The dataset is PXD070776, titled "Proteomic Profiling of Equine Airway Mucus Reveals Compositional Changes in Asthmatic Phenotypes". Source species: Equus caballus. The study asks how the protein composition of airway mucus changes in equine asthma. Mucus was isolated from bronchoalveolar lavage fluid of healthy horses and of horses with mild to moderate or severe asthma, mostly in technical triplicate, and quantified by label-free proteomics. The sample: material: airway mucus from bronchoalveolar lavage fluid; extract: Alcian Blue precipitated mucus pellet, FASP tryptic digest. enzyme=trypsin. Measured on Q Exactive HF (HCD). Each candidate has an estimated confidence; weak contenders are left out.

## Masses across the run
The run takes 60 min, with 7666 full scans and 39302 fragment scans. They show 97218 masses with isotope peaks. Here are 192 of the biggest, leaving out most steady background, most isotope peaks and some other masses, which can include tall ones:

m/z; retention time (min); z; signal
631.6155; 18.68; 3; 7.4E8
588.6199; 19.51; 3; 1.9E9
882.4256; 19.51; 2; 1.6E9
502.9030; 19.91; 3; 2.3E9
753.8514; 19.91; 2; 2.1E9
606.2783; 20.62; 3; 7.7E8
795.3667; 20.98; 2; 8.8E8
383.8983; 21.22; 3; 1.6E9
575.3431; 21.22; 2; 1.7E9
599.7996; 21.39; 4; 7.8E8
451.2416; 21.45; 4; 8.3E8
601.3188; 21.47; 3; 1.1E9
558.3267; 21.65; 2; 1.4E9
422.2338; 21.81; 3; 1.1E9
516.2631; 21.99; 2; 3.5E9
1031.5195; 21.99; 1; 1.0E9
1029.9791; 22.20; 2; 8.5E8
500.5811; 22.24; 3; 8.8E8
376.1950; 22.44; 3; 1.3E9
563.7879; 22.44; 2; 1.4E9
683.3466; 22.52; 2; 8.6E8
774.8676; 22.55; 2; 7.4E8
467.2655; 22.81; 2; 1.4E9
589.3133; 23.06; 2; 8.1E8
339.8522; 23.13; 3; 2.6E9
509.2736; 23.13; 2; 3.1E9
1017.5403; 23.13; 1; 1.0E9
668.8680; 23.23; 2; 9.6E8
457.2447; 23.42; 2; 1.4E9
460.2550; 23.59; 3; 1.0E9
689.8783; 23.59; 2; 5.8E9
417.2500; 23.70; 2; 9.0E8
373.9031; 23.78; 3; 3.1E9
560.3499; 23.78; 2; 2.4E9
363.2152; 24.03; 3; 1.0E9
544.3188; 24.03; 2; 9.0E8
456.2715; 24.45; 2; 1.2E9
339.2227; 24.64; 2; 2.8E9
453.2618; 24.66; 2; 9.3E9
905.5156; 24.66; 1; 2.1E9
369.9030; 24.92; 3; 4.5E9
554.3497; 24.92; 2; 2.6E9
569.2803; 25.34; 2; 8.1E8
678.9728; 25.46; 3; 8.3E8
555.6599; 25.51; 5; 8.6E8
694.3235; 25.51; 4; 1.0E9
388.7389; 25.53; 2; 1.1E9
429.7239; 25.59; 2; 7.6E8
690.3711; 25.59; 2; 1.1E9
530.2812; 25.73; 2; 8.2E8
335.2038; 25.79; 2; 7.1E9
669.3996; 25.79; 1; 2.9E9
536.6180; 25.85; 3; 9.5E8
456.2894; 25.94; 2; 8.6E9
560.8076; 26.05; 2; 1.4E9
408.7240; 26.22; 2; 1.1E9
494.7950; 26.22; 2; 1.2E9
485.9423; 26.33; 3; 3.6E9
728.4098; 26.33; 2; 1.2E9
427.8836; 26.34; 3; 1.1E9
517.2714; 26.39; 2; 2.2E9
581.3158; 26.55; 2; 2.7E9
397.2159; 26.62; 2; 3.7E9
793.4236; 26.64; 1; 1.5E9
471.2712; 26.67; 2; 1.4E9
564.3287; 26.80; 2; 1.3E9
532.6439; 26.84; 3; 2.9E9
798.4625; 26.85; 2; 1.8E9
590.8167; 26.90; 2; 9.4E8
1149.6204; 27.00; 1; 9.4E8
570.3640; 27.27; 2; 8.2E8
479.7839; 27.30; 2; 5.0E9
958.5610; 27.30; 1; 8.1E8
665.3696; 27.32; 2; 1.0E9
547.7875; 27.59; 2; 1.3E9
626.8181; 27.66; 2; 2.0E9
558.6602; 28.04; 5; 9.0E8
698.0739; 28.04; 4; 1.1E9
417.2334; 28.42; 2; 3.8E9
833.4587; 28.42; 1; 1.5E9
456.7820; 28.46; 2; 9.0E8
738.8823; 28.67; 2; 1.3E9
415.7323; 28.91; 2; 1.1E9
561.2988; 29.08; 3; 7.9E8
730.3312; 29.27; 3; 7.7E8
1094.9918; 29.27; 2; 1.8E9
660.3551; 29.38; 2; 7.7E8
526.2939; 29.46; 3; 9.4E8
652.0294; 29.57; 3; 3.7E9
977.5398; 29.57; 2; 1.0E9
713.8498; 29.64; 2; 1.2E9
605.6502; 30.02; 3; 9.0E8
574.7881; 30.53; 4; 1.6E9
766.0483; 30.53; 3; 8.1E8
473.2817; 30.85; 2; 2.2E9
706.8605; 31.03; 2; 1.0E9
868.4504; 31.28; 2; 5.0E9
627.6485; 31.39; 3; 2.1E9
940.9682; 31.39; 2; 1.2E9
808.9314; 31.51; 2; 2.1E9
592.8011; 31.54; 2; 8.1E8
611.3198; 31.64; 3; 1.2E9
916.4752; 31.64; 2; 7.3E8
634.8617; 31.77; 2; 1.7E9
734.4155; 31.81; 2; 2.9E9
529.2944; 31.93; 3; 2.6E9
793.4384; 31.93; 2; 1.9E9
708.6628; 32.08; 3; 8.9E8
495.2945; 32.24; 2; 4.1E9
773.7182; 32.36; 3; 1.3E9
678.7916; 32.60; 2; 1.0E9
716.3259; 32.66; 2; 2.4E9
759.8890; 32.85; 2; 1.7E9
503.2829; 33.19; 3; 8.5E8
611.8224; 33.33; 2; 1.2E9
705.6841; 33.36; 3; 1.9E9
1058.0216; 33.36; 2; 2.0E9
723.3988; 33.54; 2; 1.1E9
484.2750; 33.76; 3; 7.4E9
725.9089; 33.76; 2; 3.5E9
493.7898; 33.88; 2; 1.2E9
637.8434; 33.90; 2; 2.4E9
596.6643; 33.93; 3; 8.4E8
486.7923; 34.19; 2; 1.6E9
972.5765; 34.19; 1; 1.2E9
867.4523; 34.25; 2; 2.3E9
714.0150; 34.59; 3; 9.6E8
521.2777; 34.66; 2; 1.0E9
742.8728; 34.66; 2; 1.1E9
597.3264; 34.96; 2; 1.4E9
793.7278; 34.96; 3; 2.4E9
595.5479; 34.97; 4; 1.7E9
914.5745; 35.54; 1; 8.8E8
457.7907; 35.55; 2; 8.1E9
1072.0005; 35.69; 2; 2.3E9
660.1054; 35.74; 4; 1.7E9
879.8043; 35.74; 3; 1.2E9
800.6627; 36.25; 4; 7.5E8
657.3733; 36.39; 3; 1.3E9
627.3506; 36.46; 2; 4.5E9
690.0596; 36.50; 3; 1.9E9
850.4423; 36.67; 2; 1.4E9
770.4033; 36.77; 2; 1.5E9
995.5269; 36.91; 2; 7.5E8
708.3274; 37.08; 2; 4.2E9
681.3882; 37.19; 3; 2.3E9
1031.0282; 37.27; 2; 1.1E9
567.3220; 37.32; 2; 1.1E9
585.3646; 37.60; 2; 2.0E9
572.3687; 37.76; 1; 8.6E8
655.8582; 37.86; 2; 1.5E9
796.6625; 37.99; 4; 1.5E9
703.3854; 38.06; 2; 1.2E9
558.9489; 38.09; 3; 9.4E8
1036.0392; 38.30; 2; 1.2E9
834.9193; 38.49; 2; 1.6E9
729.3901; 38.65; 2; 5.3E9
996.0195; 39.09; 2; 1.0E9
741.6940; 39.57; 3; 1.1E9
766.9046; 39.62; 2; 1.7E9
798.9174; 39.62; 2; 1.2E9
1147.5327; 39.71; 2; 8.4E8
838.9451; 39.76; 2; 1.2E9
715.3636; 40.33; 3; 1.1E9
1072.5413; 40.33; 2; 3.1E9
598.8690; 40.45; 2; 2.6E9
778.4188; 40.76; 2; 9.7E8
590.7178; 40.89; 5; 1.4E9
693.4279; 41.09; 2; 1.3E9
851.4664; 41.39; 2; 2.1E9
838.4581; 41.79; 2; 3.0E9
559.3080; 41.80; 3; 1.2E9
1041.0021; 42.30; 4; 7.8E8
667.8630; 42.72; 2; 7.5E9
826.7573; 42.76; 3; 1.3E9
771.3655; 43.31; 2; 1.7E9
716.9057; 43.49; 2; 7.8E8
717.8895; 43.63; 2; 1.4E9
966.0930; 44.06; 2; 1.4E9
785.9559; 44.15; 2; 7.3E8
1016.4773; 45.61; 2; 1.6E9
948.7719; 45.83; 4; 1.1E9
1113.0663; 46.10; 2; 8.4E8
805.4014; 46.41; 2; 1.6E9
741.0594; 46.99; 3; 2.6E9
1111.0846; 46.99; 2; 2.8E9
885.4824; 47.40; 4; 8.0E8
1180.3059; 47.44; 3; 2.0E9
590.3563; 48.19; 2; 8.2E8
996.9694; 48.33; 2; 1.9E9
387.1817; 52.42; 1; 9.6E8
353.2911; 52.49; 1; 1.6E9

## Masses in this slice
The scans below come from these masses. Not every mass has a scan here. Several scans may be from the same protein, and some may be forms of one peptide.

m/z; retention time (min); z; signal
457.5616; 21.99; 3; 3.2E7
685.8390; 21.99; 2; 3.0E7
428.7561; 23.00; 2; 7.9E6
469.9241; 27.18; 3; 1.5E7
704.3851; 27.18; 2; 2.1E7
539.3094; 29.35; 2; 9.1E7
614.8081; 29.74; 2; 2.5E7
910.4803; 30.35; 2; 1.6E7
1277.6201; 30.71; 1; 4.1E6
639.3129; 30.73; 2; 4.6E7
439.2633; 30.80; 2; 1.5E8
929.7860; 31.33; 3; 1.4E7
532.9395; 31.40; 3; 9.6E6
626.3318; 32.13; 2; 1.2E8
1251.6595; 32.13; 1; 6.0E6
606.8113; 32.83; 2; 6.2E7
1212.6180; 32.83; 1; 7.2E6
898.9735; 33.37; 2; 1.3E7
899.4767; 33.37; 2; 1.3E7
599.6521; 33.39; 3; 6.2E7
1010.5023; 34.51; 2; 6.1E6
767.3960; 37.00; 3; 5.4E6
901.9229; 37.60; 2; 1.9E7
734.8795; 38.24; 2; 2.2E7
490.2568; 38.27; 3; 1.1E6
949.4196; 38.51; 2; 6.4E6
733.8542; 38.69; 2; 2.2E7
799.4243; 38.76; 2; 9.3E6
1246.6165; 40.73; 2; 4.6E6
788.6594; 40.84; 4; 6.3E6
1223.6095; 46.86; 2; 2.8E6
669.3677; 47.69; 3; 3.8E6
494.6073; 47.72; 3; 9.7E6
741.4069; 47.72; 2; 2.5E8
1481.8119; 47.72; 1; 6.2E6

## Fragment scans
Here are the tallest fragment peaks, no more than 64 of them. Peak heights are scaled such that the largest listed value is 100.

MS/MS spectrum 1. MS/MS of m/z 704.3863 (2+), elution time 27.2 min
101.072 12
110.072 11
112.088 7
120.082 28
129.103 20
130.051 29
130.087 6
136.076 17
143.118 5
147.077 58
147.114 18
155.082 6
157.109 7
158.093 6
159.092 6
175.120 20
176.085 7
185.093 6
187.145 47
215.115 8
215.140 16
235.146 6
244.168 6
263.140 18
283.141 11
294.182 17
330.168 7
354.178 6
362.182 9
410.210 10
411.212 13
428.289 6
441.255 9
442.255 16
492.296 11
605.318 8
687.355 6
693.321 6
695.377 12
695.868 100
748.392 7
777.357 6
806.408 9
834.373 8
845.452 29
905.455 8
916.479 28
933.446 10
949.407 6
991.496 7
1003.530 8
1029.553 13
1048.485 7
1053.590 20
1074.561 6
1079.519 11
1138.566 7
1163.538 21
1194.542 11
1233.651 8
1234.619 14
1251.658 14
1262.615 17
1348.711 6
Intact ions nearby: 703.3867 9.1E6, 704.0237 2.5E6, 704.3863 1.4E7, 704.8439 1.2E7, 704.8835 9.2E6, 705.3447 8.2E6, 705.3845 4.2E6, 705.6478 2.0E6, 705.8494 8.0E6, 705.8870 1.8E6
Fragment annotation: y1 at 175.120, y4 at 492.296, y8 at 991.496, y9 at 1138.566, y10 at 1251.658, b7 at 916.479, b8 at 1029.553, b10 at 1233.651, y1-H2O at 157.109, y1-NH3 at 158.093, y2-NH3 at 215.115, y3-NH3 at 362.182, y10-NH3 at 1234.619, precursor-H2O++ at 695.377, precursor-NH3++ at 695.868, imm(Q) at 101.072, imm(R-NH3) at 112.088, imm(F) at 120.082
Peptide call: RLFNQQELFGR (0.90)

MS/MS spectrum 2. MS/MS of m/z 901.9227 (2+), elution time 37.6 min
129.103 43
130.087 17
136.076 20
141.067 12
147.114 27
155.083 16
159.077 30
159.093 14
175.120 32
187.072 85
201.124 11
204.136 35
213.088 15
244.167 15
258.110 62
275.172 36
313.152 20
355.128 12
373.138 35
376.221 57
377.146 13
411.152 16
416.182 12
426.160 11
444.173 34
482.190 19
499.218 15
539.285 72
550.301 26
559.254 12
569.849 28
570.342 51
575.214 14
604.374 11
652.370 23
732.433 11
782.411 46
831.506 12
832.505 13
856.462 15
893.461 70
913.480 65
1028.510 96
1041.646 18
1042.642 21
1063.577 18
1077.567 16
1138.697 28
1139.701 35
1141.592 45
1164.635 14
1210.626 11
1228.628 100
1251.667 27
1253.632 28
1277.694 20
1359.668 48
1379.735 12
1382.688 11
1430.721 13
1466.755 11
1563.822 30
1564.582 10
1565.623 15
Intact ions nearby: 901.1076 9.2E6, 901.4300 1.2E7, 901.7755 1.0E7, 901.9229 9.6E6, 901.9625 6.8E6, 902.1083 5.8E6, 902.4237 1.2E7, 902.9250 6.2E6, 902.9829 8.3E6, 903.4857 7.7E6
Fragment annotation: y1 at 147.114, y2 at 204.136, y3 at 275.172, y4 at 376.221, y5 at 539.285, y6 at 652.370, y8 at 856.462, y9 at 913.480, y10 at 1028.510, y11 at 1141.592, y12 at 1228.628, y13 at 1359.668, b2 at 187.072, b3 at 258.110, b4 at 373.138, b5 at 444.173, b6 at 575.214, y1-H2O at 129.103, y1-NH3 at 130.087, y7-NH3 at 782.411, y12-H2O at 1210.626, b4-H2O at 355.128, b5-H2O at 426.160, a2 at 159.077, a5 at 416.182, SL internal at 201.124, DGGF internal at 377.146, imm(Y) at 136.076
Peptide call: GEADAMSLDGGFIYTAGK (0.99)

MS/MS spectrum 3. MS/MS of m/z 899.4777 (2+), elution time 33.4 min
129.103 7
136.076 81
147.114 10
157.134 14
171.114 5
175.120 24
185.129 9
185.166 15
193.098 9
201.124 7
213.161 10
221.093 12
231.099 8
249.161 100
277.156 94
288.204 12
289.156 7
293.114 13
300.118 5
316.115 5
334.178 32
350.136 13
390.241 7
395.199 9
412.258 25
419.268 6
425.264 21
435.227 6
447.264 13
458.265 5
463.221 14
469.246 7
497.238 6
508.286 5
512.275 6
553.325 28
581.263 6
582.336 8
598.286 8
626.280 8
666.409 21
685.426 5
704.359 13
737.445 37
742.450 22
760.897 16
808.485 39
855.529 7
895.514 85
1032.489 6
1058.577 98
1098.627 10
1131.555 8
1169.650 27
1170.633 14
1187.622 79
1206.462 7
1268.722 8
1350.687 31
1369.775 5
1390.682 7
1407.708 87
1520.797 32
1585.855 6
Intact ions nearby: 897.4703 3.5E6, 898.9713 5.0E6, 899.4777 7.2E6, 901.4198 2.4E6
Fragment annotation: y1 at 175.120, y2 at 288.204, y3 at 425.264, y4 at 553.325, y5 at 666.409, y6 at 737.445, y7 at 808.485, y8 at 895.514, y9 at 1058.577, y10 at 1187.622, y11 at 1350.687, y12 at 1407.708, y12++ at 704.359, y13 at 1520.797, y13++ at 760.897, b2 at 277.156, b3 at 390.241, b4 at 447.264, y12-NH3 at 1390.682, a2 at 249.161, a4 at 419.268, AI-CO internal at 157.134, LG internal at 171.114, AI internal at 185.129, GY-CO internal at 193.098, GY internal at 221.093, YE internal at 293.114, YLG internal at 334.178, GYE internal at 350.136, LGYE internal at 463.221, YLGY internal at 497.238, imm(Y) at 136.076
Peptide call: LYLGYEYSAAIQHLR as its M+1 isotope (0.99)

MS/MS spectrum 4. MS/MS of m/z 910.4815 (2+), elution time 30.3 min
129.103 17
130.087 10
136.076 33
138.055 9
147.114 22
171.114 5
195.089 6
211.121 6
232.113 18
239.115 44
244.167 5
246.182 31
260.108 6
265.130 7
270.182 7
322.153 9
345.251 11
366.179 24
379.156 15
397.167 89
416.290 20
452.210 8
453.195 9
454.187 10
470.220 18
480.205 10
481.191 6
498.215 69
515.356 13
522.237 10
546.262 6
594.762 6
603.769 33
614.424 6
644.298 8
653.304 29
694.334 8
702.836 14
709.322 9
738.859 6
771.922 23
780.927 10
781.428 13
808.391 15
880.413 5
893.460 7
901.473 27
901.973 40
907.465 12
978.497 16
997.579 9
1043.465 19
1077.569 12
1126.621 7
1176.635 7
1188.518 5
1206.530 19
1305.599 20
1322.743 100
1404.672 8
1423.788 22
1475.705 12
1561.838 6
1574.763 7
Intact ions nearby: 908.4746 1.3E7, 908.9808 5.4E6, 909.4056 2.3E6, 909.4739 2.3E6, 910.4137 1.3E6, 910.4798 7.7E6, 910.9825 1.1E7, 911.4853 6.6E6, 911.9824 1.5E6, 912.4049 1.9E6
Fragment annotation: y1 at 147.114, y2 at 246.182, y3 at 345.251, y4 at 416.290, y5 at 515.356, y6 at 614.424, y9 at 997.579, y10 at 1126.621, y12 at 1322.743, y13 at 1423.788, y14++ at 780.927, b2 at 260.108, b3 at 397.167, b4 at 498.215, b6 at 694.334, b9 at 1043.465, b9++ at 522.237, b10 at 1206.530, b10++ at 603.769, b11 at 1305.599, b11++ at 653.304, b12 at 1404.672, b12++ at 702.836, b13 at 1475.705, b14 at 1574.763, y1-H2O at 129.103, y1-NH3 at 130.087, y14-H2O++ at 771.922, b3-H2O at 379.156, b4-H2O at 480.205, b10-H2O at 1188.518, b10-H2O++ at 594.762, b11-H2O++ at 644.298, a2 at 232.113, a4 at 470.220, precursor-H2O++ at 901.473, precursor-NH3++ at 901.973, VA internal at 171.114, HT-CO internal at 211.121, HT internal at 239.115, VVA internal at 270.182, PVEGY internal at 546.262, PVEGYY internal at 709.322, imm(Y) at 136.076, y14++ isotope at 781.428
Peptide call: C[+57.0215]VHTPVEGYYVVAVVK (0.99)

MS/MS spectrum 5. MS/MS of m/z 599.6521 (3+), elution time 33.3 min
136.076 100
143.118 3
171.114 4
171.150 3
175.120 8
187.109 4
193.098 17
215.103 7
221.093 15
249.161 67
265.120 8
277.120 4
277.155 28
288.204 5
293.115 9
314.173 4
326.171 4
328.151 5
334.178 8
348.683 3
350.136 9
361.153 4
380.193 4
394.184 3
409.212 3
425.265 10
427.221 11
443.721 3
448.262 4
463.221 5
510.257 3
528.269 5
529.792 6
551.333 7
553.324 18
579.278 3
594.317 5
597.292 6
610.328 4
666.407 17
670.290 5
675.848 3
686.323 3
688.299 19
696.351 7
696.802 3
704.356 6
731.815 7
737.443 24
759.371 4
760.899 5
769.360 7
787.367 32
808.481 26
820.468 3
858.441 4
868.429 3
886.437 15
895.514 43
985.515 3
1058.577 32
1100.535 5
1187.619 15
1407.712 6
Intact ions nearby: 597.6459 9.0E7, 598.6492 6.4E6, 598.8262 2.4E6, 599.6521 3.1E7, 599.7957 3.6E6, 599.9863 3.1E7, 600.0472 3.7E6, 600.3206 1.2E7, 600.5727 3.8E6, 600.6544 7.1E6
Fragment annotation: y1 at 175.120, y2 at 288.204, y3 at 425.265, y4 at 553.324, y5 at 666.407, y6 at 737.443, y7 at 808.481, y8 at 895.514, y8++ at 448.262, y9 at 1058.577, y9++ at 529.792, y10 at 1187.619, y10++ at 594.317, y11++ at 675.848, y12 at 1407.712, y12++ at 704.356, y13++ at 760.899, b2 at 277.155, b5 at 610.328, a2 at 249.161, LG-CO internal at 143.118, LG internal at 171.114, GY-CO internal at 193.098, GY internal at 221.093, YE-CO internal at 265.120, YE internal at 293.115, YLG internal at 334.178, GYE internal at 350.136, LGYE internal at 463.221, imm(Y) at 136.076
Peptide call: LYLGYEYSAAIQHLR (0.99)

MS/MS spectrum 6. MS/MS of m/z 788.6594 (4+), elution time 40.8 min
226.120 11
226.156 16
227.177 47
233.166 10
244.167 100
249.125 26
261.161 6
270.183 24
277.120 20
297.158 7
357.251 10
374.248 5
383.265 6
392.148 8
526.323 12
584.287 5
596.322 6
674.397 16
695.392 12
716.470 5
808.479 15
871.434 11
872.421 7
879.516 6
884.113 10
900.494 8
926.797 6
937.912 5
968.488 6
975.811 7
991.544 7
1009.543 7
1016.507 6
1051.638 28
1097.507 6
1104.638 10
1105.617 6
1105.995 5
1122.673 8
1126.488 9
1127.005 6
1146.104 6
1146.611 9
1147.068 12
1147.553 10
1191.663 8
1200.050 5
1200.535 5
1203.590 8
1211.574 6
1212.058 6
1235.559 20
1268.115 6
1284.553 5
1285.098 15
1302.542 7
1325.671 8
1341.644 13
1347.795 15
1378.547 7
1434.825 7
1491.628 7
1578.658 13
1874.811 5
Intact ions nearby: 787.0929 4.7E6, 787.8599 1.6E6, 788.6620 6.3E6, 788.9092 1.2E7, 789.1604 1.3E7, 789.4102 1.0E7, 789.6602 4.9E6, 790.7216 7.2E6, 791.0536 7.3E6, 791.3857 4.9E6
Fragment annotation: y2 at 244.167, y3 at 357.251, y6 at 716.470, y9 at 1051.638, y9++ at 526.323, y10 at 1122.673, y12 at 1347.795, y12++ at 674.397, y13 at 1434.825, y16++ at 900.494, y18++ at 1009.543, y20++ at 1146.104, y24+++ at 926.797, y25+++ at 975.811, b2 at 227.177, b3 at 374.248, y2-H2O at 226.156, PQ internal at 226.120, IF-CO internal at 233.166, FE-CO internal at 249.125, IF internal at 261.161, FE internal at 277.120, PQA internal at 297.158, FED internal at 392.148, PTHFL internal at 596.322, PTHFLV internal at 695.392, y20++ isotope at 1146.611
Peptide call: IIFEDDQC[+57.0215]LAFHDISPQAPTHFLVIPK (0.90)

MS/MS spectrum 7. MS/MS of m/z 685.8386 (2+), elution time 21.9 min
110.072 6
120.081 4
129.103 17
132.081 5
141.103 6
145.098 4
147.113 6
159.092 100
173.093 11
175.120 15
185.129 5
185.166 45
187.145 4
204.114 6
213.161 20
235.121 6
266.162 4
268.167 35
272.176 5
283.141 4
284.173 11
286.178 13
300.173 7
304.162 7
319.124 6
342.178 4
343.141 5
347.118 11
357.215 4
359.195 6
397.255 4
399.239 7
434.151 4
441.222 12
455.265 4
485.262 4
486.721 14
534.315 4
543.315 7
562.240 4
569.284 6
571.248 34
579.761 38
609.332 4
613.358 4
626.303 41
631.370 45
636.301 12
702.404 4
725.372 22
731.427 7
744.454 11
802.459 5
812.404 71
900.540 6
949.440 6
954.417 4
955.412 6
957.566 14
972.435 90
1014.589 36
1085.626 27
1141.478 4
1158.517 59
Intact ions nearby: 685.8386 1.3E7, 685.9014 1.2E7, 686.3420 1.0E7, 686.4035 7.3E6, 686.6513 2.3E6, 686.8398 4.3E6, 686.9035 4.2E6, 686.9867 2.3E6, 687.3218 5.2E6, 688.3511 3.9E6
Fragment annotation: y1 at 175.120, y2 at 304.162, y3 at 441.222, y4 at 569.284, y5 at 626.303, y6 at 725.372, y7 at 812.404, y8 at 972.435, y8++ at 486.721, y9 at 1158.517, y9++ at 579.761, y10++ at 636.301, b2 at 213.161, b3 at 399.239, y8-H2O at 954.417, y8-NH3 at 955.412, y9-NH3 at 1141.478, y9-NH3++ at 571.248, a2 at 185.166, LW-CO internal at 272.176, LW internal at 300.173, WC[+57.0215]-CO internal at 319.124, WC[+57.0215] internal at 347.118, WC[+57.0215]S internal at 434.151, imm(H) at 110.072, imm(W) at 159.092
Peptide call: VLWC[+57.0215]SVGQHER (0.99)

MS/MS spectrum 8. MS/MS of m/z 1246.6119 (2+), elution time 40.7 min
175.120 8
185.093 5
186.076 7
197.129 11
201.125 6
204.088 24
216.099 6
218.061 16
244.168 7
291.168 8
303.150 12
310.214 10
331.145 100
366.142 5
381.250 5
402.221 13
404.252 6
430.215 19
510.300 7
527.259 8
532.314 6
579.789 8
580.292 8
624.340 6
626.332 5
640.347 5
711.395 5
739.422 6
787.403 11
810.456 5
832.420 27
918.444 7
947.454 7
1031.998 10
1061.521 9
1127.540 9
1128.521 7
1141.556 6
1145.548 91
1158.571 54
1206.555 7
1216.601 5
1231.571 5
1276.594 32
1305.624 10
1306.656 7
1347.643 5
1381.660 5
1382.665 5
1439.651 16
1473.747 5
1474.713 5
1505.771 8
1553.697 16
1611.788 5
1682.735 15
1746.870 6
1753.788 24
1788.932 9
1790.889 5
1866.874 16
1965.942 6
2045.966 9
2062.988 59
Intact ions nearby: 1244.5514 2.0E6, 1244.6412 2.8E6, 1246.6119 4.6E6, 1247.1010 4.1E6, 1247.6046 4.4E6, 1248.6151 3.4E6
Fragment annotation: y3 at 291.168, y4 at 404.252, y5 at 532.314, y8 at 832.420, y9 at 947.454, y11 at 1145.548, y12 at 1276.594, y13 at 1439.651, y14 at 1553.697, y15 at 1682.735, y16 at 1753.788, y17 at 1866.874, y18 at 1965.942, y19 at 2062.988, y19++ at 1031.998, b2 at 218.061, b3 at 331.145, b4 at 430.215, b5 at 527.259, b6 at 626.332, b7 at 739.422, b8 at 810.456, b11 at 1216.601, b12 at 1347.643, y11-H2O at 1127.540, y11-NH3 at 1128.521, y19-NH3 at 2045.966, a3 at 303.150, a4 at 402.221, VP internal at 197.129, LVP internal at 310.214, PVLA internal at 381.250, PVLAEN internal at 624.340
Peptide call: C[+57.0215]GLVPVLAENYMPTDGNEQLGSK (0.90)

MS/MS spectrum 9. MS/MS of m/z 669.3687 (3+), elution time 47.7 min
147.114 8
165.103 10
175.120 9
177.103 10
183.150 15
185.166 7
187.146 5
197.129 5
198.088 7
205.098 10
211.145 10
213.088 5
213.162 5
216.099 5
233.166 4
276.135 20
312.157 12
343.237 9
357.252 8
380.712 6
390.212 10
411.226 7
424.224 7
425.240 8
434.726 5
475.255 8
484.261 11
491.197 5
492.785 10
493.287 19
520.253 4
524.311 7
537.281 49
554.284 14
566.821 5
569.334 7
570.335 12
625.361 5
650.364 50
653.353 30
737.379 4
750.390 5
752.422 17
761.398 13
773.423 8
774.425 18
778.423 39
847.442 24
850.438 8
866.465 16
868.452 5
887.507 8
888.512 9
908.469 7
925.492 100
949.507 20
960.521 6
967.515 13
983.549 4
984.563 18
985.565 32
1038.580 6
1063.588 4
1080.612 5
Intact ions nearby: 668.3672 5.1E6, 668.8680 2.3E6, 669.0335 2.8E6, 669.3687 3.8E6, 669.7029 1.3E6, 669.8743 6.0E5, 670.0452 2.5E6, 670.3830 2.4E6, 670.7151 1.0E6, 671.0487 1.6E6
Fragment annotation: y1 at 175.120, y3 at 390.212, y4 at 537.281, y5 at 650.364, y6 at 778.423, y7 at 925.492, y8 at 1038.580, b2 at 197.129, b3 at 312.157, b4 at 411.226, b5 at 524.311, b6 at 653.353, b7 at 752.422, b8 at 866.465, b9 at 967.515, y4-NH3 at 520.253, y6-NH3 at 761.398, y6-H2O++ at 380.712, y7-NH3 at 908.469, b9-H2O at 949.507, a6 at 625.361, VL-CO internal at 185.166, NT-H2O internal at 198.088, PD internal at 213.088, VL internal at 213.162, NT internal at 216.099, FQ internal at 276.135, PDVL internal at 425.240, PDVLE internal at 554.284
Peptide call: VPDVLEVNTIFQIFNTR as its M+1 isotope (0.98)

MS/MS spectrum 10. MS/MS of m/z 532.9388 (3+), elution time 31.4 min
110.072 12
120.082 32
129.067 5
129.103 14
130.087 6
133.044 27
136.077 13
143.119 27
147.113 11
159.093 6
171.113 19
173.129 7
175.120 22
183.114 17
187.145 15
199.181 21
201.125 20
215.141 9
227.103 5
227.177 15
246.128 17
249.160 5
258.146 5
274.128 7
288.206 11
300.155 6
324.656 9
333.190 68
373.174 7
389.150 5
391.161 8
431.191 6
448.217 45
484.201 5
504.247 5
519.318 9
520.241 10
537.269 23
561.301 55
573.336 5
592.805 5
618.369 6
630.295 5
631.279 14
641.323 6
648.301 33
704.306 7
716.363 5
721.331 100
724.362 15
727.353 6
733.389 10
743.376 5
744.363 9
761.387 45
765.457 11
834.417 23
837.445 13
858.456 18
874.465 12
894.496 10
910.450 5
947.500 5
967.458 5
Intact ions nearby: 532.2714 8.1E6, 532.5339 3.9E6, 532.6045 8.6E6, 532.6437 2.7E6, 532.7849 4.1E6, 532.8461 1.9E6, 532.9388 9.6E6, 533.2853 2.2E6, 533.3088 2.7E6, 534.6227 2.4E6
Fragment annotation: y1 at 175.120, y3 at 333.190, y4 at 448.217, y5 at 561.301, y6 at 721.331, y7 at 834.417, y8 at 947.500, b2 at 258.146, b3 at 373.174, b4 at 520.241, b5 at 648.301, b5++ at 324.656, b6 at 761.387, b7 at 874.465, y4-NH3 at 431.191, y6-NH3 at 704.306, b5-H2O at 630.295, b5-NH3 at 631.279, b6-H2O at 743.376, b6-NH3 at 744.363, a6 at 733.389, LL-CO internal at 199.181, LL internal at 227.177, C[+57.0215]LD internal at 389.150, DFQ internal at 391.161, DFQL internal at 504.247, imm(F) at 120.082, imm(C(cam)) at 133.044
Peptide call: KEDFQLLC[+57.0215]LDGTR as its M+2 isotope (0.99)

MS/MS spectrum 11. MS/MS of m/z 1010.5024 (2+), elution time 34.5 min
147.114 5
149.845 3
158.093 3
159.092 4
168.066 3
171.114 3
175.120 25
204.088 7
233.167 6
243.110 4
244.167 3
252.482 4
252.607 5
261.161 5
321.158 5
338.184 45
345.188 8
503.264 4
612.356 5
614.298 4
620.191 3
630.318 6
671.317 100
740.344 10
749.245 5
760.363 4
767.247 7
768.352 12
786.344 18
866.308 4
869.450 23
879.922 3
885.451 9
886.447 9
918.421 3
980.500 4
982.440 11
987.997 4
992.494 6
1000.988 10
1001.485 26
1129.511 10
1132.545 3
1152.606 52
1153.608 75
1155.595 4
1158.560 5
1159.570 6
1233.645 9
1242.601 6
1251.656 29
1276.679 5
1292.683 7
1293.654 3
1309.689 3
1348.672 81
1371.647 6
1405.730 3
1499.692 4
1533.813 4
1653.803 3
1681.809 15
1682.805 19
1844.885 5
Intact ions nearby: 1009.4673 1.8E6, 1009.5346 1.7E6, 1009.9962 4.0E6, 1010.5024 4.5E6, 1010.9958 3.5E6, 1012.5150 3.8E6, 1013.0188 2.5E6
Fragment annotation: y1 at 175.120, y2 at 338.184, y4 at 614.298, y5 at 671.317, y6 at 786.344, y10++ at 630.318, y14++ at 879.922, b2 at 261.161, b4 at 503.264, b6 at 760.363, b10 at 1233.645, b11 at 1348.672, b14 at 1681.809, b15 at 1844.885, y1-NH3 at 158.093, y2-NH3 at 321.158, y8-NH3 at 982.440, y9-NH3 at 1129.511, y10-NH3 at 1242.601, y11-NH3 at 1371.647, y12-NH3 at 1499.692, a2 at 233.167, a14 at 1653.803, precursor-H2O++ at 1000.988, precursor-NH3++ at 1001.485, NQ internal at 243.110, b14 isotope at 1682.805
Peptide call: LFNQQELFGRN[+0.9840]GFEYR as its M+1 isotope (0.90)

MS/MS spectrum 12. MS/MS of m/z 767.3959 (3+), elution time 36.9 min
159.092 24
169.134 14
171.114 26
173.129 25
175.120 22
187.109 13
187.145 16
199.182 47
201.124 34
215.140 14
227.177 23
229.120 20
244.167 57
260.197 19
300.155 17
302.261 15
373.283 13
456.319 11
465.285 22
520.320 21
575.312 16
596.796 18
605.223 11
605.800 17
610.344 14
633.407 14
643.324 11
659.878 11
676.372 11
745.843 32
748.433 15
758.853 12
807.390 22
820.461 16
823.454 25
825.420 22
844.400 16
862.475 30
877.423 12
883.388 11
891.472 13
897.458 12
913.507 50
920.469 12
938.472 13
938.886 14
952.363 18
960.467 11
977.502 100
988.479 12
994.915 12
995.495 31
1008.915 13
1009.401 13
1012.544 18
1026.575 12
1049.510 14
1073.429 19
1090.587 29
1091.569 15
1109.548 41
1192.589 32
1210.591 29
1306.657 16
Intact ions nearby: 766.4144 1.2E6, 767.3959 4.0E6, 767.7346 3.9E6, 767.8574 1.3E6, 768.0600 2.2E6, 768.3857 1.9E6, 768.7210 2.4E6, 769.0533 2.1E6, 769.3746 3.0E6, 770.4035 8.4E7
Fragment annotation: no ion series assigned
Peptide call: no peptide assigned

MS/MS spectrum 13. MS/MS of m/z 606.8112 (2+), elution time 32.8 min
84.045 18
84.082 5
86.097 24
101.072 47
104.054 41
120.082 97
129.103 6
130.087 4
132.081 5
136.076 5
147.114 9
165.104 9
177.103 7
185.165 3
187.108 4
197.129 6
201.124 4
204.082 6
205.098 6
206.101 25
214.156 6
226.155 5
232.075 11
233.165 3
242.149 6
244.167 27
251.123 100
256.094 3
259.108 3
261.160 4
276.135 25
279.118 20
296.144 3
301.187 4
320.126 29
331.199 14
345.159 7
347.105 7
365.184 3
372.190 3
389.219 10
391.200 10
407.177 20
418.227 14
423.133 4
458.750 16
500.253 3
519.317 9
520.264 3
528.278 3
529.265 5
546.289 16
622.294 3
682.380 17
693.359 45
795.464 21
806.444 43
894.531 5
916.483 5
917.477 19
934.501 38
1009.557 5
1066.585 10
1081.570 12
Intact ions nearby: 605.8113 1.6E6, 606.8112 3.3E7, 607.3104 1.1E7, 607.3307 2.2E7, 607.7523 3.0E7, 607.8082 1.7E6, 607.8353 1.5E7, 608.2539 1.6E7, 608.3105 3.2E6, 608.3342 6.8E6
Fragment annotation: y1 at 147.114, y2 at 244.167, y3 at 331.199, y4 at 418.227, y5 at 546.289, y6 at 693.359, y7 at 806.444, y8 at 934.501, y9 at 1081.570, b2 at 279.118, b3 at 407.177, b4 at 520.264, y1-H2O at 129.103, y1-NH3 at 130.087, y2-H2O at 226.155, y5-H2O at 528.278, y5-NH3 at 529.265, y8-H2O at 916.483, y8-NH3 at 917.477, y8-H2O++ at 458.750, a2 at 251.123, QL-CO internal at 214.156, LF-CO internal at 233.165, QL internal at 242.149, LF internal at 261.160, FQ internal at 276.135, FQL internal at 389.219, imm(Q-NH3) at 84.045, imm(K-NH3) at 84.082, imm(L/I) at 86.097, imm(Q) at 101.072, imm(M) at 104.054, imm(F) at 120.082
Peptide call: MFQLFQSSPK (0.99)

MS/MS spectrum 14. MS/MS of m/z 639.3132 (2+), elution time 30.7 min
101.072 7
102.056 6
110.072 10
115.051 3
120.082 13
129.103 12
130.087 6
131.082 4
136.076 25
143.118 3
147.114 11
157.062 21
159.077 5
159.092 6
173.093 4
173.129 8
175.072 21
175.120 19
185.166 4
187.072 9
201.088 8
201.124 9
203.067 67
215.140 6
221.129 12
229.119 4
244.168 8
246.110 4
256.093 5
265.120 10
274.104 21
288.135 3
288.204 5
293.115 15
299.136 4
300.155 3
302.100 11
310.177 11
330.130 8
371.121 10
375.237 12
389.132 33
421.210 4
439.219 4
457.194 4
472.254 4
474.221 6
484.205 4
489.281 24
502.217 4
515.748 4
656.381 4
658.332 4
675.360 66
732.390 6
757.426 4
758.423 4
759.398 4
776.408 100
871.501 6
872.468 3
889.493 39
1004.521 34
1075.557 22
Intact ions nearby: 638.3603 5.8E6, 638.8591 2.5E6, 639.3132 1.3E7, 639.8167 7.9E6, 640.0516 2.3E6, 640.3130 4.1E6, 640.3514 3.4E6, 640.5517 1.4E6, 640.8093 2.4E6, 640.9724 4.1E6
Fragment annotation: y1 at 175.120, y2 at 288.204, y3 at 375.237, y4 at 489.281, y5 at 675.360, y6 at 776.408, y7 at 889.493, y8 at 1004.521, y9 at 1075.557, b2 at 203.067, b3 at 274.104, b4 at 389.132, b5 at 502.217, y4-NH3 at 472.254, y5-NH3 at 658.332, y7-NH3 at 872.468, b3-H2O at 256.093, b4-H2O at 371.121, b5-H2O at 484.205, a2 at 175.072, a3 at 246.110, a5 at 474.221, DA-CO internal at 159.077, SL-CO internal at 173.129, DA internal at 187.072, SL internal at 201.124, LT internal at 215.140, DL internal at 229.119, TW internal at 288.135, ADL internal at 300.155, DAD internal at 302.100, imm(W) at 159.092
Peptide call: SDADLTWNSLR (0.99)

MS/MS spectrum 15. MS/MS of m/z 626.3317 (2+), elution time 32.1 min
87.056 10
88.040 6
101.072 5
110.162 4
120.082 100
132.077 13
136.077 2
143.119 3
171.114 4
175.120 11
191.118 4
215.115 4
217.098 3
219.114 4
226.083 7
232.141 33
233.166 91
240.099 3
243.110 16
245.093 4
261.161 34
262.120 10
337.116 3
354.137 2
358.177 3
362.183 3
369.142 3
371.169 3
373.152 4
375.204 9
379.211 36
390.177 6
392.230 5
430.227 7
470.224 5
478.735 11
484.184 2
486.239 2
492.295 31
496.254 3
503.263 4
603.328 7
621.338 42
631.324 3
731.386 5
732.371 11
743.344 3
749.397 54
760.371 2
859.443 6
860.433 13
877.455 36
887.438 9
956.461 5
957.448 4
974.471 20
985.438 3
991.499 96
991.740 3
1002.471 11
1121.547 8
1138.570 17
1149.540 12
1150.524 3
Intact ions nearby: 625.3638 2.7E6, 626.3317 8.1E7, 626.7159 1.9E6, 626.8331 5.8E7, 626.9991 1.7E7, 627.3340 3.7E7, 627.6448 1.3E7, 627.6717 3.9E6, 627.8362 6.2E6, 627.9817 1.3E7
Against scan 1, this peptide measures about 156.11 Da lighter. The peaks in common include scan 1's y1, y4, y8 and y9. Moved by the same mass: scan 1's b7 to 760.371 (b6 here).
Fragment annotation: y1 at 175.120, y2 at 232.141, y3 at 379.211, y4 at 492.295, y5 at 621.338, y6 at 749.397, y7 at 877.455, y8 at 991.499, y8++ at 496.254, y9 at 1138.570, b2 at 261.161, b3 at 375.204, b4 at 503.263, b5 at 631.324, b6 at 760.371, y2-NH3 at 215.115, y3-NH3 at 362.183, y5-H2O at 603.328, y6-H2O at 731.386, y6-NH3 at 732.371, y7-H2O at 859.443, y7-NH3 at 860.433, y7-H2O++ at 430.227, y8-NH3 at 974.471, y9-NH3 at 1121.547, b3-NH3 at 358.177, b4-NH3 at 486.239, b6-NH3 at 743.344, a2 at 233.166, NQ internal at 243.110, FN internal at 262.120, NQQ internal at 371.169, FNQ internal at 390.177, imm(N) at 87.056, imm(Q) at 101.072, imm(F) at 120.082
Peptide call: LFNQQELFGR (0.99)

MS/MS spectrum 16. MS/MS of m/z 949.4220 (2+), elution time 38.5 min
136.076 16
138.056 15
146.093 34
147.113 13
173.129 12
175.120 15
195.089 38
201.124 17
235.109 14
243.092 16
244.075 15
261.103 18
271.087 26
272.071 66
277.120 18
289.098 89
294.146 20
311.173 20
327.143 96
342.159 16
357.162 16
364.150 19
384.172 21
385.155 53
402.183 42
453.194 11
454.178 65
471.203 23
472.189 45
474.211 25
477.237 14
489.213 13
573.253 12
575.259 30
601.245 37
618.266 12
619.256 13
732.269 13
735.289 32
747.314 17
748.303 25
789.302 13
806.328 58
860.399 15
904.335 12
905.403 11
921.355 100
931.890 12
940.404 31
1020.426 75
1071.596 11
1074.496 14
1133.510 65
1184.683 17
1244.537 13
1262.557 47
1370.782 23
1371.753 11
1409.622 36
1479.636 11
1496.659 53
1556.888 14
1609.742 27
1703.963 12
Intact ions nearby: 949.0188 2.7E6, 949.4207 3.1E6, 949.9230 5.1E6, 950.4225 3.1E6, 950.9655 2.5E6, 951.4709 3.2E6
Fragment annotation: y3 at 327.143, y4 at 474.211, y5 at 575.259, y6 at 735.289, y7 at 806.328, y8 at 921.355, y9 at 1020.426, y10 at 1133.510, y11 at 1262.557, y12 at 1409.622, y13 at 1496.659, y14 at 1609.742, b2 at 289.098, b3 at 402.183, b4 at 489.213, y7-NH3 at 789.302, y8-NH3 at 904.335, y11-H2O at 1244.537, y13-NH3 at 1479.636, b2-H2O at 271.087, b2-NH3 at 272.071, b3-H2O at 384.172, b3-NH3 at 385.155, b4-H2O at 471.203, b4-NH3 at 472.189, b5-NH3 at 619.256, b6-H2O at 747.314, b6-NH3 at 748.303, b7-H2O at 860.399, b9-H2O at 1074.496, a2 at 261.103, precursor-H2O++ at 940.404, LS-CO internal at 173.129, HG internal at 195.089, LS internal at 201.124, SF internal at 235.109, FE internal at 277.120, FHG internal at 342.159, SFE internal at 364.150, LSFE internal at 477.237
Peptide call: QC[+57.0215]LSFELVDAC[+57.0215]TFHGN (0.99)

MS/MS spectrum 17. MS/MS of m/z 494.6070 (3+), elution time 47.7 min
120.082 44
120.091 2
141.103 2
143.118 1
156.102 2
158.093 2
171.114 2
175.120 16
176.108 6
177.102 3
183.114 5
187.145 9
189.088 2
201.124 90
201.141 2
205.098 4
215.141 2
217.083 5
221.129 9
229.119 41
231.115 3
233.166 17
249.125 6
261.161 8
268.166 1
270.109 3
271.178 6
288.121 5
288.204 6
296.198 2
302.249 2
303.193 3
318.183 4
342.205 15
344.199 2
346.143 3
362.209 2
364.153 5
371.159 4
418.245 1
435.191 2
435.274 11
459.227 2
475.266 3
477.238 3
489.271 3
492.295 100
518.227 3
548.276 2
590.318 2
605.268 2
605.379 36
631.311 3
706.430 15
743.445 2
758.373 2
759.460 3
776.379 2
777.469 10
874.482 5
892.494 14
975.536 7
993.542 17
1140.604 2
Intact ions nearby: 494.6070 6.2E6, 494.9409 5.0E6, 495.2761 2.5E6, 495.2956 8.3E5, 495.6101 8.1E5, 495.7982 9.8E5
Fragment annotation: y1 at 175.120, y2 at 288.204, y3 at 435.274, y4 at 492.295, y5 at 605.379, y5++ at 303.193, y6 at 706.430, y7 at 777.469, y8 at 892.494, y9 at 993.542, y10 at 1140.604, b2 at 229.119, b3 at 342.205, b4 at 489.271, b5 at 590.318, b7 at 776.379, y1-NH3 at 158.093, y2-NH3 at 271.178, y3-NH3 at 418.245, y4-NH3 at 475.266, y7-H2O at 759.460, y8-H2O at 874.482, y9-H2O at 975.536, b7-H2O at 758.373, a2 at 201.124, LG-CO internal at 143.118, LG internal at 171.114, GF-CO internal at 177.102, TL-CO internal at 187.145, TD-CO internal at 189.088, GF internal at 205.098, TL internal at 215.141, TD internal at 217.083, FT-CO internal at 221.129, FT-H2O internal at 231.115, LF-CO internal at 233.166, FT internal at 249.125, LF internal at 261.161, TDA-H2O internal at 270.109, TDA internal at 288.121, LGF internal at 318.183, LFT-H2O internal at 344.199, FTD-H2O internal at 346.143, LFT internal at 362.209, FTD internal at 364.153, FTDA internal at 435.191, LFTD internal at 477.238, imm(F) at 120.082
Peptide call: DLLFTDATLGFLR (0.99)

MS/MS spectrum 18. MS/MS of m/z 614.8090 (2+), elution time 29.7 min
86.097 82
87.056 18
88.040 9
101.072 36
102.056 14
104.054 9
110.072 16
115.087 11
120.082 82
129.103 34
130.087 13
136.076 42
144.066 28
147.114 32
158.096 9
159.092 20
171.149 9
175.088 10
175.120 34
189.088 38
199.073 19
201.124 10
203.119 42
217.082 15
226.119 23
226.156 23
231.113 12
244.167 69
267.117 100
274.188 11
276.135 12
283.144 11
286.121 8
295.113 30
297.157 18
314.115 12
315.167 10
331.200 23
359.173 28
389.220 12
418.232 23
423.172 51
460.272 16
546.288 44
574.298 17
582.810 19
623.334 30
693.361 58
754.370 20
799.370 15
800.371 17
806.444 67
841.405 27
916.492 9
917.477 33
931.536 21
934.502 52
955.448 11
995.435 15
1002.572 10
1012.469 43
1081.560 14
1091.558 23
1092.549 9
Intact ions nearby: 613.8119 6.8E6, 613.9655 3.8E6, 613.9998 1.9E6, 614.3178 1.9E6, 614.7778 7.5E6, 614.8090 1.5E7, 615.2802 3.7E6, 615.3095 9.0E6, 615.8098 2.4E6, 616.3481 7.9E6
Against scan 13, the neutral mass is about 16.00 Da heavier. The peaks in common include that scan's y1, y2, y3, y4, y5, y6, y7 and y8. Shifted by that mass: scan 13's b2 to 295.113, b3 to 423.172.
Fragment annotation: y1 at 147.114, y2 at 244.167, y3 at 331.200, y4 at 418.232, y5 at 546.288, y6 at 693.361, y7 at 806.444, y8 at 934.502, b2 at 295.113, b3 at 423.172, y1-H2O at 129.103, y1-NH3 at 130.087, y2-H2O at 226.156, y8-H2O at 916.492, y8-NH3 at 917.477, b2-CH4SO at 231.113, b3-CH4SO at 359.173, a2 at 267.117, precursor-CH4SO++ at 582.810, FQ internal at 276.135, FQL internal at 389.220, imm(L/I) at 86.097, imm(Q) at 101.072, imm(M) at 104.054, imm(F) at 120.082
Peptide call: M[+15.9949]FQLFQSSPK (0.99)

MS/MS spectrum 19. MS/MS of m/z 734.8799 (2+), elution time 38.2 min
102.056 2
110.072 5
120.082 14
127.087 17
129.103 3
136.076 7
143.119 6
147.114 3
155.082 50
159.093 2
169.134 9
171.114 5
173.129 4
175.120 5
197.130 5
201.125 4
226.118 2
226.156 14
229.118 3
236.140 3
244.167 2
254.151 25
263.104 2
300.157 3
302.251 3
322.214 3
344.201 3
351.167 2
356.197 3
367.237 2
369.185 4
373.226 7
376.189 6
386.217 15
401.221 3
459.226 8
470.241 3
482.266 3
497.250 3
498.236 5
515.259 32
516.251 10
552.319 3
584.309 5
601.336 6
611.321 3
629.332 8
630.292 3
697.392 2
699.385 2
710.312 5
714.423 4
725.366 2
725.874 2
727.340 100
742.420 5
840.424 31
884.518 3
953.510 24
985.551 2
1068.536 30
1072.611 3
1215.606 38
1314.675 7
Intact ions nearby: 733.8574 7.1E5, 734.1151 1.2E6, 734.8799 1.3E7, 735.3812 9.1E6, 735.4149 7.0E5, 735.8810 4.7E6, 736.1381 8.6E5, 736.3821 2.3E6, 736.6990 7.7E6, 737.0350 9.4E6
Fragment annotation: y1 at 175.120, y3 at 386.217, y4 at 515.259, y5 at 630.292, y6 at 727.340, y7 at 840.424, y8 at 953.510, y9 at 1068.536, y10 at 1215.606, y11 at 1314.675, b2 at 155.082, b3 at 254.151, b4 at 401.221, b5 at 516.251, b6 at 629.332, b7 at 742.420, y4-H2O at 497.250, y6-NH3 at 710.312, b3-H2O at 236.140, b5-H2O at 498.236, b6-H2O at 611.321, a2 at 127.087, a3 at 226.156, a4 at 373.226, a6 at 601.336, a7 at 714.423, precursor-H2O++ at 725.874, PV-CO internal at 169.134, PV internal at 197.130, DL-CO internal at 201.125, DL internal at 229.118, FD internal at 263.104, PVF internal at 344.201, FDL internal at 376.189, PVFD internal at 459.226, imm(E) at 102.056, imm(F) at 120.082
Peptide call: GPVFDLLPDEPNR (0.99)

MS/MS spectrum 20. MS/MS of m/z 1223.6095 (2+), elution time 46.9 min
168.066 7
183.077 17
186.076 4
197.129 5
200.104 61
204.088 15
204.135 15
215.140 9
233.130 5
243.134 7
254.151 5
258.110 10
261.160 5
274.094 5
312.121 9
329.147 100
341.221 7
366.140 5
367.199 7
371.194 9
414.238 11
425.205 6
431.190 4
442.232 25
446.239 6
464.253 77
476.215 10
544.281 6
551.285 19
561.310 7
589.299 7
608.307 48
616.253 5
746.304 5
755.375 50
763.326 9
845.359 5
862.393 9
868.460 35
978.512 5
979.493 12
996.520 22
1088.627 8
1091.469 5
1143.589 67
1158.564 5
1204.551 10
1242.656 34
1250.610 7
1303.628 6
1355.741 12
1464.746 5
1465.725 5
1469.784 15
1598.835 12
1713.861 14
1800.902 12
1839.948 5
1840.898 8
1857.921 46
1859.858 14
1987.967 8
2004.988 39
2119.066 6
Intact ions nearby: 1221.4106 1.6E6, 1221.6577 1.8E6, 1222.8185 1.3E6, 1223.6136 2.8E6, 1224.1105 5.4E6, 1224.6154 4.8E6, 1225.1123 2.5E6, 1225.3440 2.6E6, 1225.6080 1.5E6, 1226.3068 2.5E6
Fragment annotation: y2 at 204.135, y3 at 367.199, y4 at 464.253, y5 at 551.285, y6 at 608.307, y7 at 755.375, y8 at 868.460, y9 at 996.520, y10 at 1143.589, y11 at 1242.656, y12 at 1355.741, y13 at 1469.784, y14 at 1598.835, y15 at 1713.861, y16 at 1800.902, y17 at 1857.921, y18 at 2004.988, b2 at 200.104, b3 at 329.147, b4 at 442.232, b5 at 589.299, b10 at 1091.469, b11 at 1204.551, b12 at 1303.628, y4-H2O at 446.239, y9-H2O at 978.512, y9-NH3 at 979.493, y17-NH3 at 1840.898, y18-NH3 at 1987.967, b2-NH3 at 183.077, b3-NH3 at 312.121, b4-NH3 at 425.205, a4 at 414.238, EI-CO internal at 215.140, EI internal at 243.134, QE internal at 258.110, IF internal at 261.160, QEI internal at 371.194
Peptide call: AQEIFGSDENLVFQLFGSPYGK (0.99)

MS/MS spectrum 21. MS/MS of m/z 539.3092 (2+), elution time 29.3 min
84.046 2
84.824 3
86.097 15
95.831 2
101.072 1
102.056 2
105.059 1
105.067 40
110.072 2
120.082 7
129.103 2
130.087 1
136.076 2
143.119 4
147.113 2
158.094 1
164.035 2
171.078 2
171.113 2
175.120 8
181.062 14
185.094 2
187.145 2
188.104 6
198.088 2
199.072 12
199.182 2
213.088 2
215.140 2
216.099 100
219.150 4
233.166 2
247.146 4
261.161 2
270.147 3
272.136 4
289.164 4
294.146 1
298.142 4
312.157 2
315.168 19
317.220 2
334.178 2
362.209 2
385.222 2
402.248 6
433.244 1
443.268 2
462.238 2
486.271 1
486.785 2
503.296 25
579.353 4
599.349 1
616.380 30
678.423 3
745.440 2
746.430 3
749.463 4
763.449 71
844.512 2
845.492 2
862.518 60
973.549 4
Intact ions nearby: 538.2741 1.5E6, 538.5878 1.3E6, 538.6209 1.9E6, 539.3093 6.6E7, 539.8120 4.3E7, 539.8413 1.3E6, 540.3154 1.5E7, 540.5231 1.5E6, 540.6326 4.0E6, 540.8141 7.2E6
Fragment annotation: no ion series assigned
Peptide call: unknown

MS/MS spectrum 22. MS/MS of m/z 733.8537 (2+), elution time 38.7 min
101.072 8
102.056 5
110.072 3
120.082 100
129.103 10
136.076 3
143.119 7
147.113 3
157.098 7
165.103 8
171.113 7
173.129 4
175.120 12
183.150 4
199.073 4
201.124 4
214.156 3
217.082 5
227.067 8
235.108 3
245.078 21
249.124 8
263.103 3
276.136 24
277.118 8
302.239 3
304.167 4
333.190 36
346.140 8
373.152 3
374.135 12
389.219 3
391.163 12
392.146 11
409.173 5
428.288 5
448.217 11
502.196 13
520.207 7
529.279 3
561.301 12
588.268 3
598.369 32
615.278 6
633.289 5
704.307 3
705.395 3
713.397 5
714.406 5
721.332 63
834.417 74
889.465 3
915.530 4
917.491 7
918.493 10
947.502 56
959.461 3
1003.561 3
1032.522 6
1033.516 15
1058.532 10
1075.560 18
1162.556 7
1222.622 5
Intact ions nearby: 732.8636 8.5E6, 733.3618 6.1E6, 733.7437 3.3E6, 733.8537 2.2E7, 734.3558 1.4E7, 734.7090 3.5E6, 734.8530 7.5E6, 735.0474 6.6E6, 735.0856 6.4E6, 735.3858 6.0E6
Fragment annotation: y1 at 175.120, y3 at 333.190, y4 at 448.217, y5 at 561.301, y6 at 721.332, y7 at 834.417, y8 at 947.502, y9 at 1075.560, y10 at 1222.622, b2 at 245.078, b3 at 392.146, b4 at 520.207, b5 at 633.289, y6-NH3 at 704.307, y9-NH3 at 1058.532, y9-H2O++ at 529.279, b2-H2O at 227.067, b3-H2O at 374.135, b4-H2O at 502.196, b5-H2O at 615.278, a1 at 102.056, a2 at 217.082, DF-CO internal at 235.108, DF internal at 263.103, FQ internal at 276.136, FQL internal at 389.219, DFQ internal at 391.163, imm(Q) at 101.072, imm(F) at 120.082
Peptide call: EDFQLLC[+57.0215]LDGTR (0.99)

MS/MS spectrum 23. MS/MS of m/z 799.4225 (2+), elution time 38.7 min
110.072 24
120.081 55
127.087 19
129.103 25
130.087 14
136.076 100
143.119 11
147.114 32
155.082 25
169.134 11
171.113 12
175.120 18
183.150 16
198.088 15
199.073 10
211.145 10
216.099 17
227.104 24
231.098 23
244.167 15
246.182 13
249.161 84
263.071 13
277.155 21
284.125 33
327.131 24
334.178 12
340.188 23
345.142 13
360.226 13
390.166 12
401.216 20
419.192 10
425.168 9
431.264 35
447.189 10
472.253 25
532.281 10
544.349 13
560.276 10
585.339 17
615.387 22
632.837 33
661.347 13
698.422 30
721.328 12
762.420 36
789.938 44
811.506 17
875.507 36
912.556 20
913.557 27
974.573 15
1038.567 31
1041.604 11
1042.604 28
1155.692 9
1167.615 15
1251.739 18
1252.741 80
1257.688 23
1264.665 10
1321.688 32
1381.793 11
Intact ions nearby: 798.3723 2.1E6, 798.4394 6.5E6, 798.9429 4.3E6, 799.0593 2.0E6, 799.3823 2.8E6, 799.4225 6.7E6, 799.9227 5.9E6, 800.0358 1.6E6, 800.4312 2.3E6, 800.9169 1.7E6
Fragment annotation: y1 at 147.114, y2 at 246.182, y3 at 360.226, y4 at 431.264, y5 at 544.349, y6 at 615.387, y7 at 762.420, y8 at 875.507, y9 at 1038.567, y10 at 1167.615, y11 at 1264.665, y11++ at 632.837, y12 at 1321.688, y12++ at 661.347, b2 at 277.155, b3 at 334.178, b5 at 560.276, y1-H2O at 129.103, y1-NH3 at 130.087, y7-CH4SO at 698.422, y8-CH4SO at 811.506, y9-CH4SO at 974.573, y12-CH4SO at 1257.688, a2 at 249.161, a5 at 532.281, GPE internal at 284.125, PEY internal at 390.166, GPEY internal at 447.189, PEYLM[+15.9949]A internal at 721.328, imm(Y) at 136.076
Peptide call: YLGPEYLM[+15.9949]AIANVK (0.99)

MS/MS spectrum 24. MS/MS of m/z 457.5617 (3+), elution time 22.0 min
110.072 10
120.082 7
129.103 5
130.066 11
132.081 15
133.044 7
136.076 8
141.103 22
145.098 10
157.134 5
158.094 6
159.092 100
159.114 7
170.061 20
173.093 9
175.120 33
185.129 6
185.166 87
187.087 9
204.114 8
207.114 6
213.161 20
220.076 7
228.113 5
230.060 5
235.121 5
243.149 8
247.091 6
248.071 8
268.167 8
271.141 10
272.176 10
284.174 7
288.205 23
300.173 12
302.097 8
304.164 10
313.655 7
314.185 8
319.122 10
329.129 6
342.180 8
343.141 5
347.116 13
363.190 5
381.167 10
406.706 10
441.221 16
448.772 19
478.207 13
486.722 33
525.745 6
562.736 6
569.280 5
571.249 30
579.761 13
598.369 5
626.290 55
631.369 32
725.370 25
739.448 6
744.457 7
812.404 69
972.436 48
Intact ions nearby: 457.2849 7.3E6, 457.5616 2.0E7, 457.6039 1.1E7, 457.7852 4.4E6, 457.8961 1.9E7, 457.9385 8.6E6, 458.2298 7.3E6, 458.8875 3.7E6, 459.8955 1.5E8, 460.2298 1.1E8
Same neutral mass as scan 7, at another charge and at about the same time. The peaks in common include scan 7's y2, y3, y4, y6, y7, y8, y8++ and y9++.
Fragment annotation: y1 at 175.120, y2 at 304.164, y3 at 441.221, y4 at 569.280, y5++ at 313.655, y6 at 725.370, y6++ at 363.190, y7 at 812.404, y7++ at 406.706, y8 at 972.436, y8++ at 486.722, y9++ at 579.761, b2 at 213.161, y1-NH3 at 158.094, y8-NH3++ at 478.207, y9-NH3++ at 571.249, b9-NH3++ at 525.745, a2 at 185.166, C[+57.0215]S-CO internal at 220.076, C[+57.0215]S-H2O internal at 230.060, C[+57.0215]S internal at 248.071, LW-CO internal at 272.176, LW internal at 300.173, WC[+57.0215]-CO internal at 319.122, WC[+57.0215] internal at 347.116, imm(H) at 110.072, imm(C(cam)) at 133.044, imm(W) at 159.092
Peptide call: VLWC[+57.0215]SVGQHER (0.99)

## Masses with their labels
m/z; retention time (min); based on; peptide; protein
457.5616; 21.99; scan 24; VLWC[+57.0215]SVGQHER; Transferrin (F6PKE1)
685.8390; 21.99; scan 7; VLWC[+57.0215]SVGQHER; Transferrin (F6PKE1)
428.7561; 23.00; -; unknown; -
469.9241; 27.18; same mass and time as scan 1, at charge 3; RLFNQQELFGR; Transferrin (F6PKE1)
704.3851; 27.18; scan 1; RLFNQQELFGR; Transferrin (F6PKE1)
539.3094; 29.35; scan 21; unknown; -
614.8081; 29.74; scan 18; M[+15.9949]FQLFQSSPK; Transferrin (F6PKE1)
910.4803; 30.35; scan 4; C[+57.0215]VHTPVEGYYVVAVVK; Transferrin (F6PKE1)
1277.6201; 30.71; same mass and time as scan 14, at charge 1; SDADLTWNSLR; Transferrin (F6PKE1)
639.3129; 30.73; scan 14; SDADLTWNSLR; Transferrin (F6PKE1)
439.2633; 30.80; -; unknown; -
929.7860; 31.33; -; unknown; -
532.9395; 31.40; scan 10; KEDFQLLC[+57.0215]LDGTR as its M+2 isotope; Transferrin (F6PKE1)
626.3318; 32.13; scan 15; LFNQQELFGR; Transferrin (F6PKE1)
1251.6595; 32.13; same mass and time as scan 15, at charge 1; LFNQQELFGR; Transferrin (F6PKE1)
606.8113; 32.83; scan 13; MFQLFQSSPK; Transferrin (F6PKE1)
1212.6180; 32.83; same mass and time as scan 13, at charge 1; MFQLFQSSPK; Transferrin (F6PKE1)
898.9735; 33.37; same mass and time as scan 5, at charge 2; LYLGYEYSAAIQHLR; Transferrin (F6PKE1)
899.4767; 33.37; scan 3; LYLGYEYSAAIQHLR as its M+1 isotope; Transferrin (F6PKE1)
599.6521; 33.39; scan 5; LYLGYEYSAAIQHLR; Transferrin (F6PKE1)
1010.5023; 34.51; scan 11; LFNQQELFGRN[+0.9840]GFEYR as its M+1 isotope; Transferrin (F6PKE1)
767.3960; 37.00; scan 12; unknown; -
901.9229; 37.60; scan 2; GEADAMSLDGGFIYTAGK; Transferrin (F6PKE1)
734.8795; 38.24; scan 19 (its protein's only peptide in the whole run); GPVFDLLPDEPNR; SRGN (rests on one peptide)
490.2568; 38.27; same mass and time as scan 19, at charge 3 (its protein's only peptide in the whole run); GPVFDLLPDEPNR; SRGN (rests on one peptide)
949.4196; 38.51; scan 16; QC[+57.0215]LSFELVDAC[+57.0215]TFHGN; Transferrin (F6PKE1)
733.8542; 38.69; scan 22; EDFQLLC[+57.0215]LDGTR; Transferrin (F6PKE1)
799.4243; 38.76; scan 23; YLGPEYLM[+15.9949]AIANVK; Transferrin (F6PKE1)
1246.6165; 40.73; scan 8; C[+57.0215]GLVPVLAENYMPTDGNEQLGSK; Transferrin (F6PKE1)
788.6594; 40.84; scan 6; IIFEDDQC[+57.0215]LAFHDISPQAPTHFLVIPK; Histidine triad nucleotide binding protein 1 (A0A9L0SYG8)
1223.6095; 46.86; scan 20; AQEIFGSDENLVFQLFGSPYGK; Transferrin (F6PKE1)
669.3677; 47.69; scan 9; VPDVLEVNTIFQIFNTR as its M+1 isotope; CASP1
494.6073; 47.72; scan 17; DLLFTDATLGFLR; Transferrin (F6PKE1)
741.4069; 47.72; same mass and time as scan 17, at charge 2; DLLFTDATLGFLR; Transferrin (F6PKE1)
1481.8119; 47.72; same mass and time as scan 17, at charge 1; DLLFTDATLGFLR; Transferrin (F6PKE1)

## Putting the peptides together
- Scans 1, 2, 3, 4, 5, 7, 8, 10, 11, 13, 14, 15, 16, 17, 18, 20, 22, 23 and 24: 16 peptides of Transferrin (TF, F6PKE1). These scans cover residues 245-279, 288-302, 311-321, 353-409, 411-421, 534-546, 578-604 and 627-656 of its 656 residues.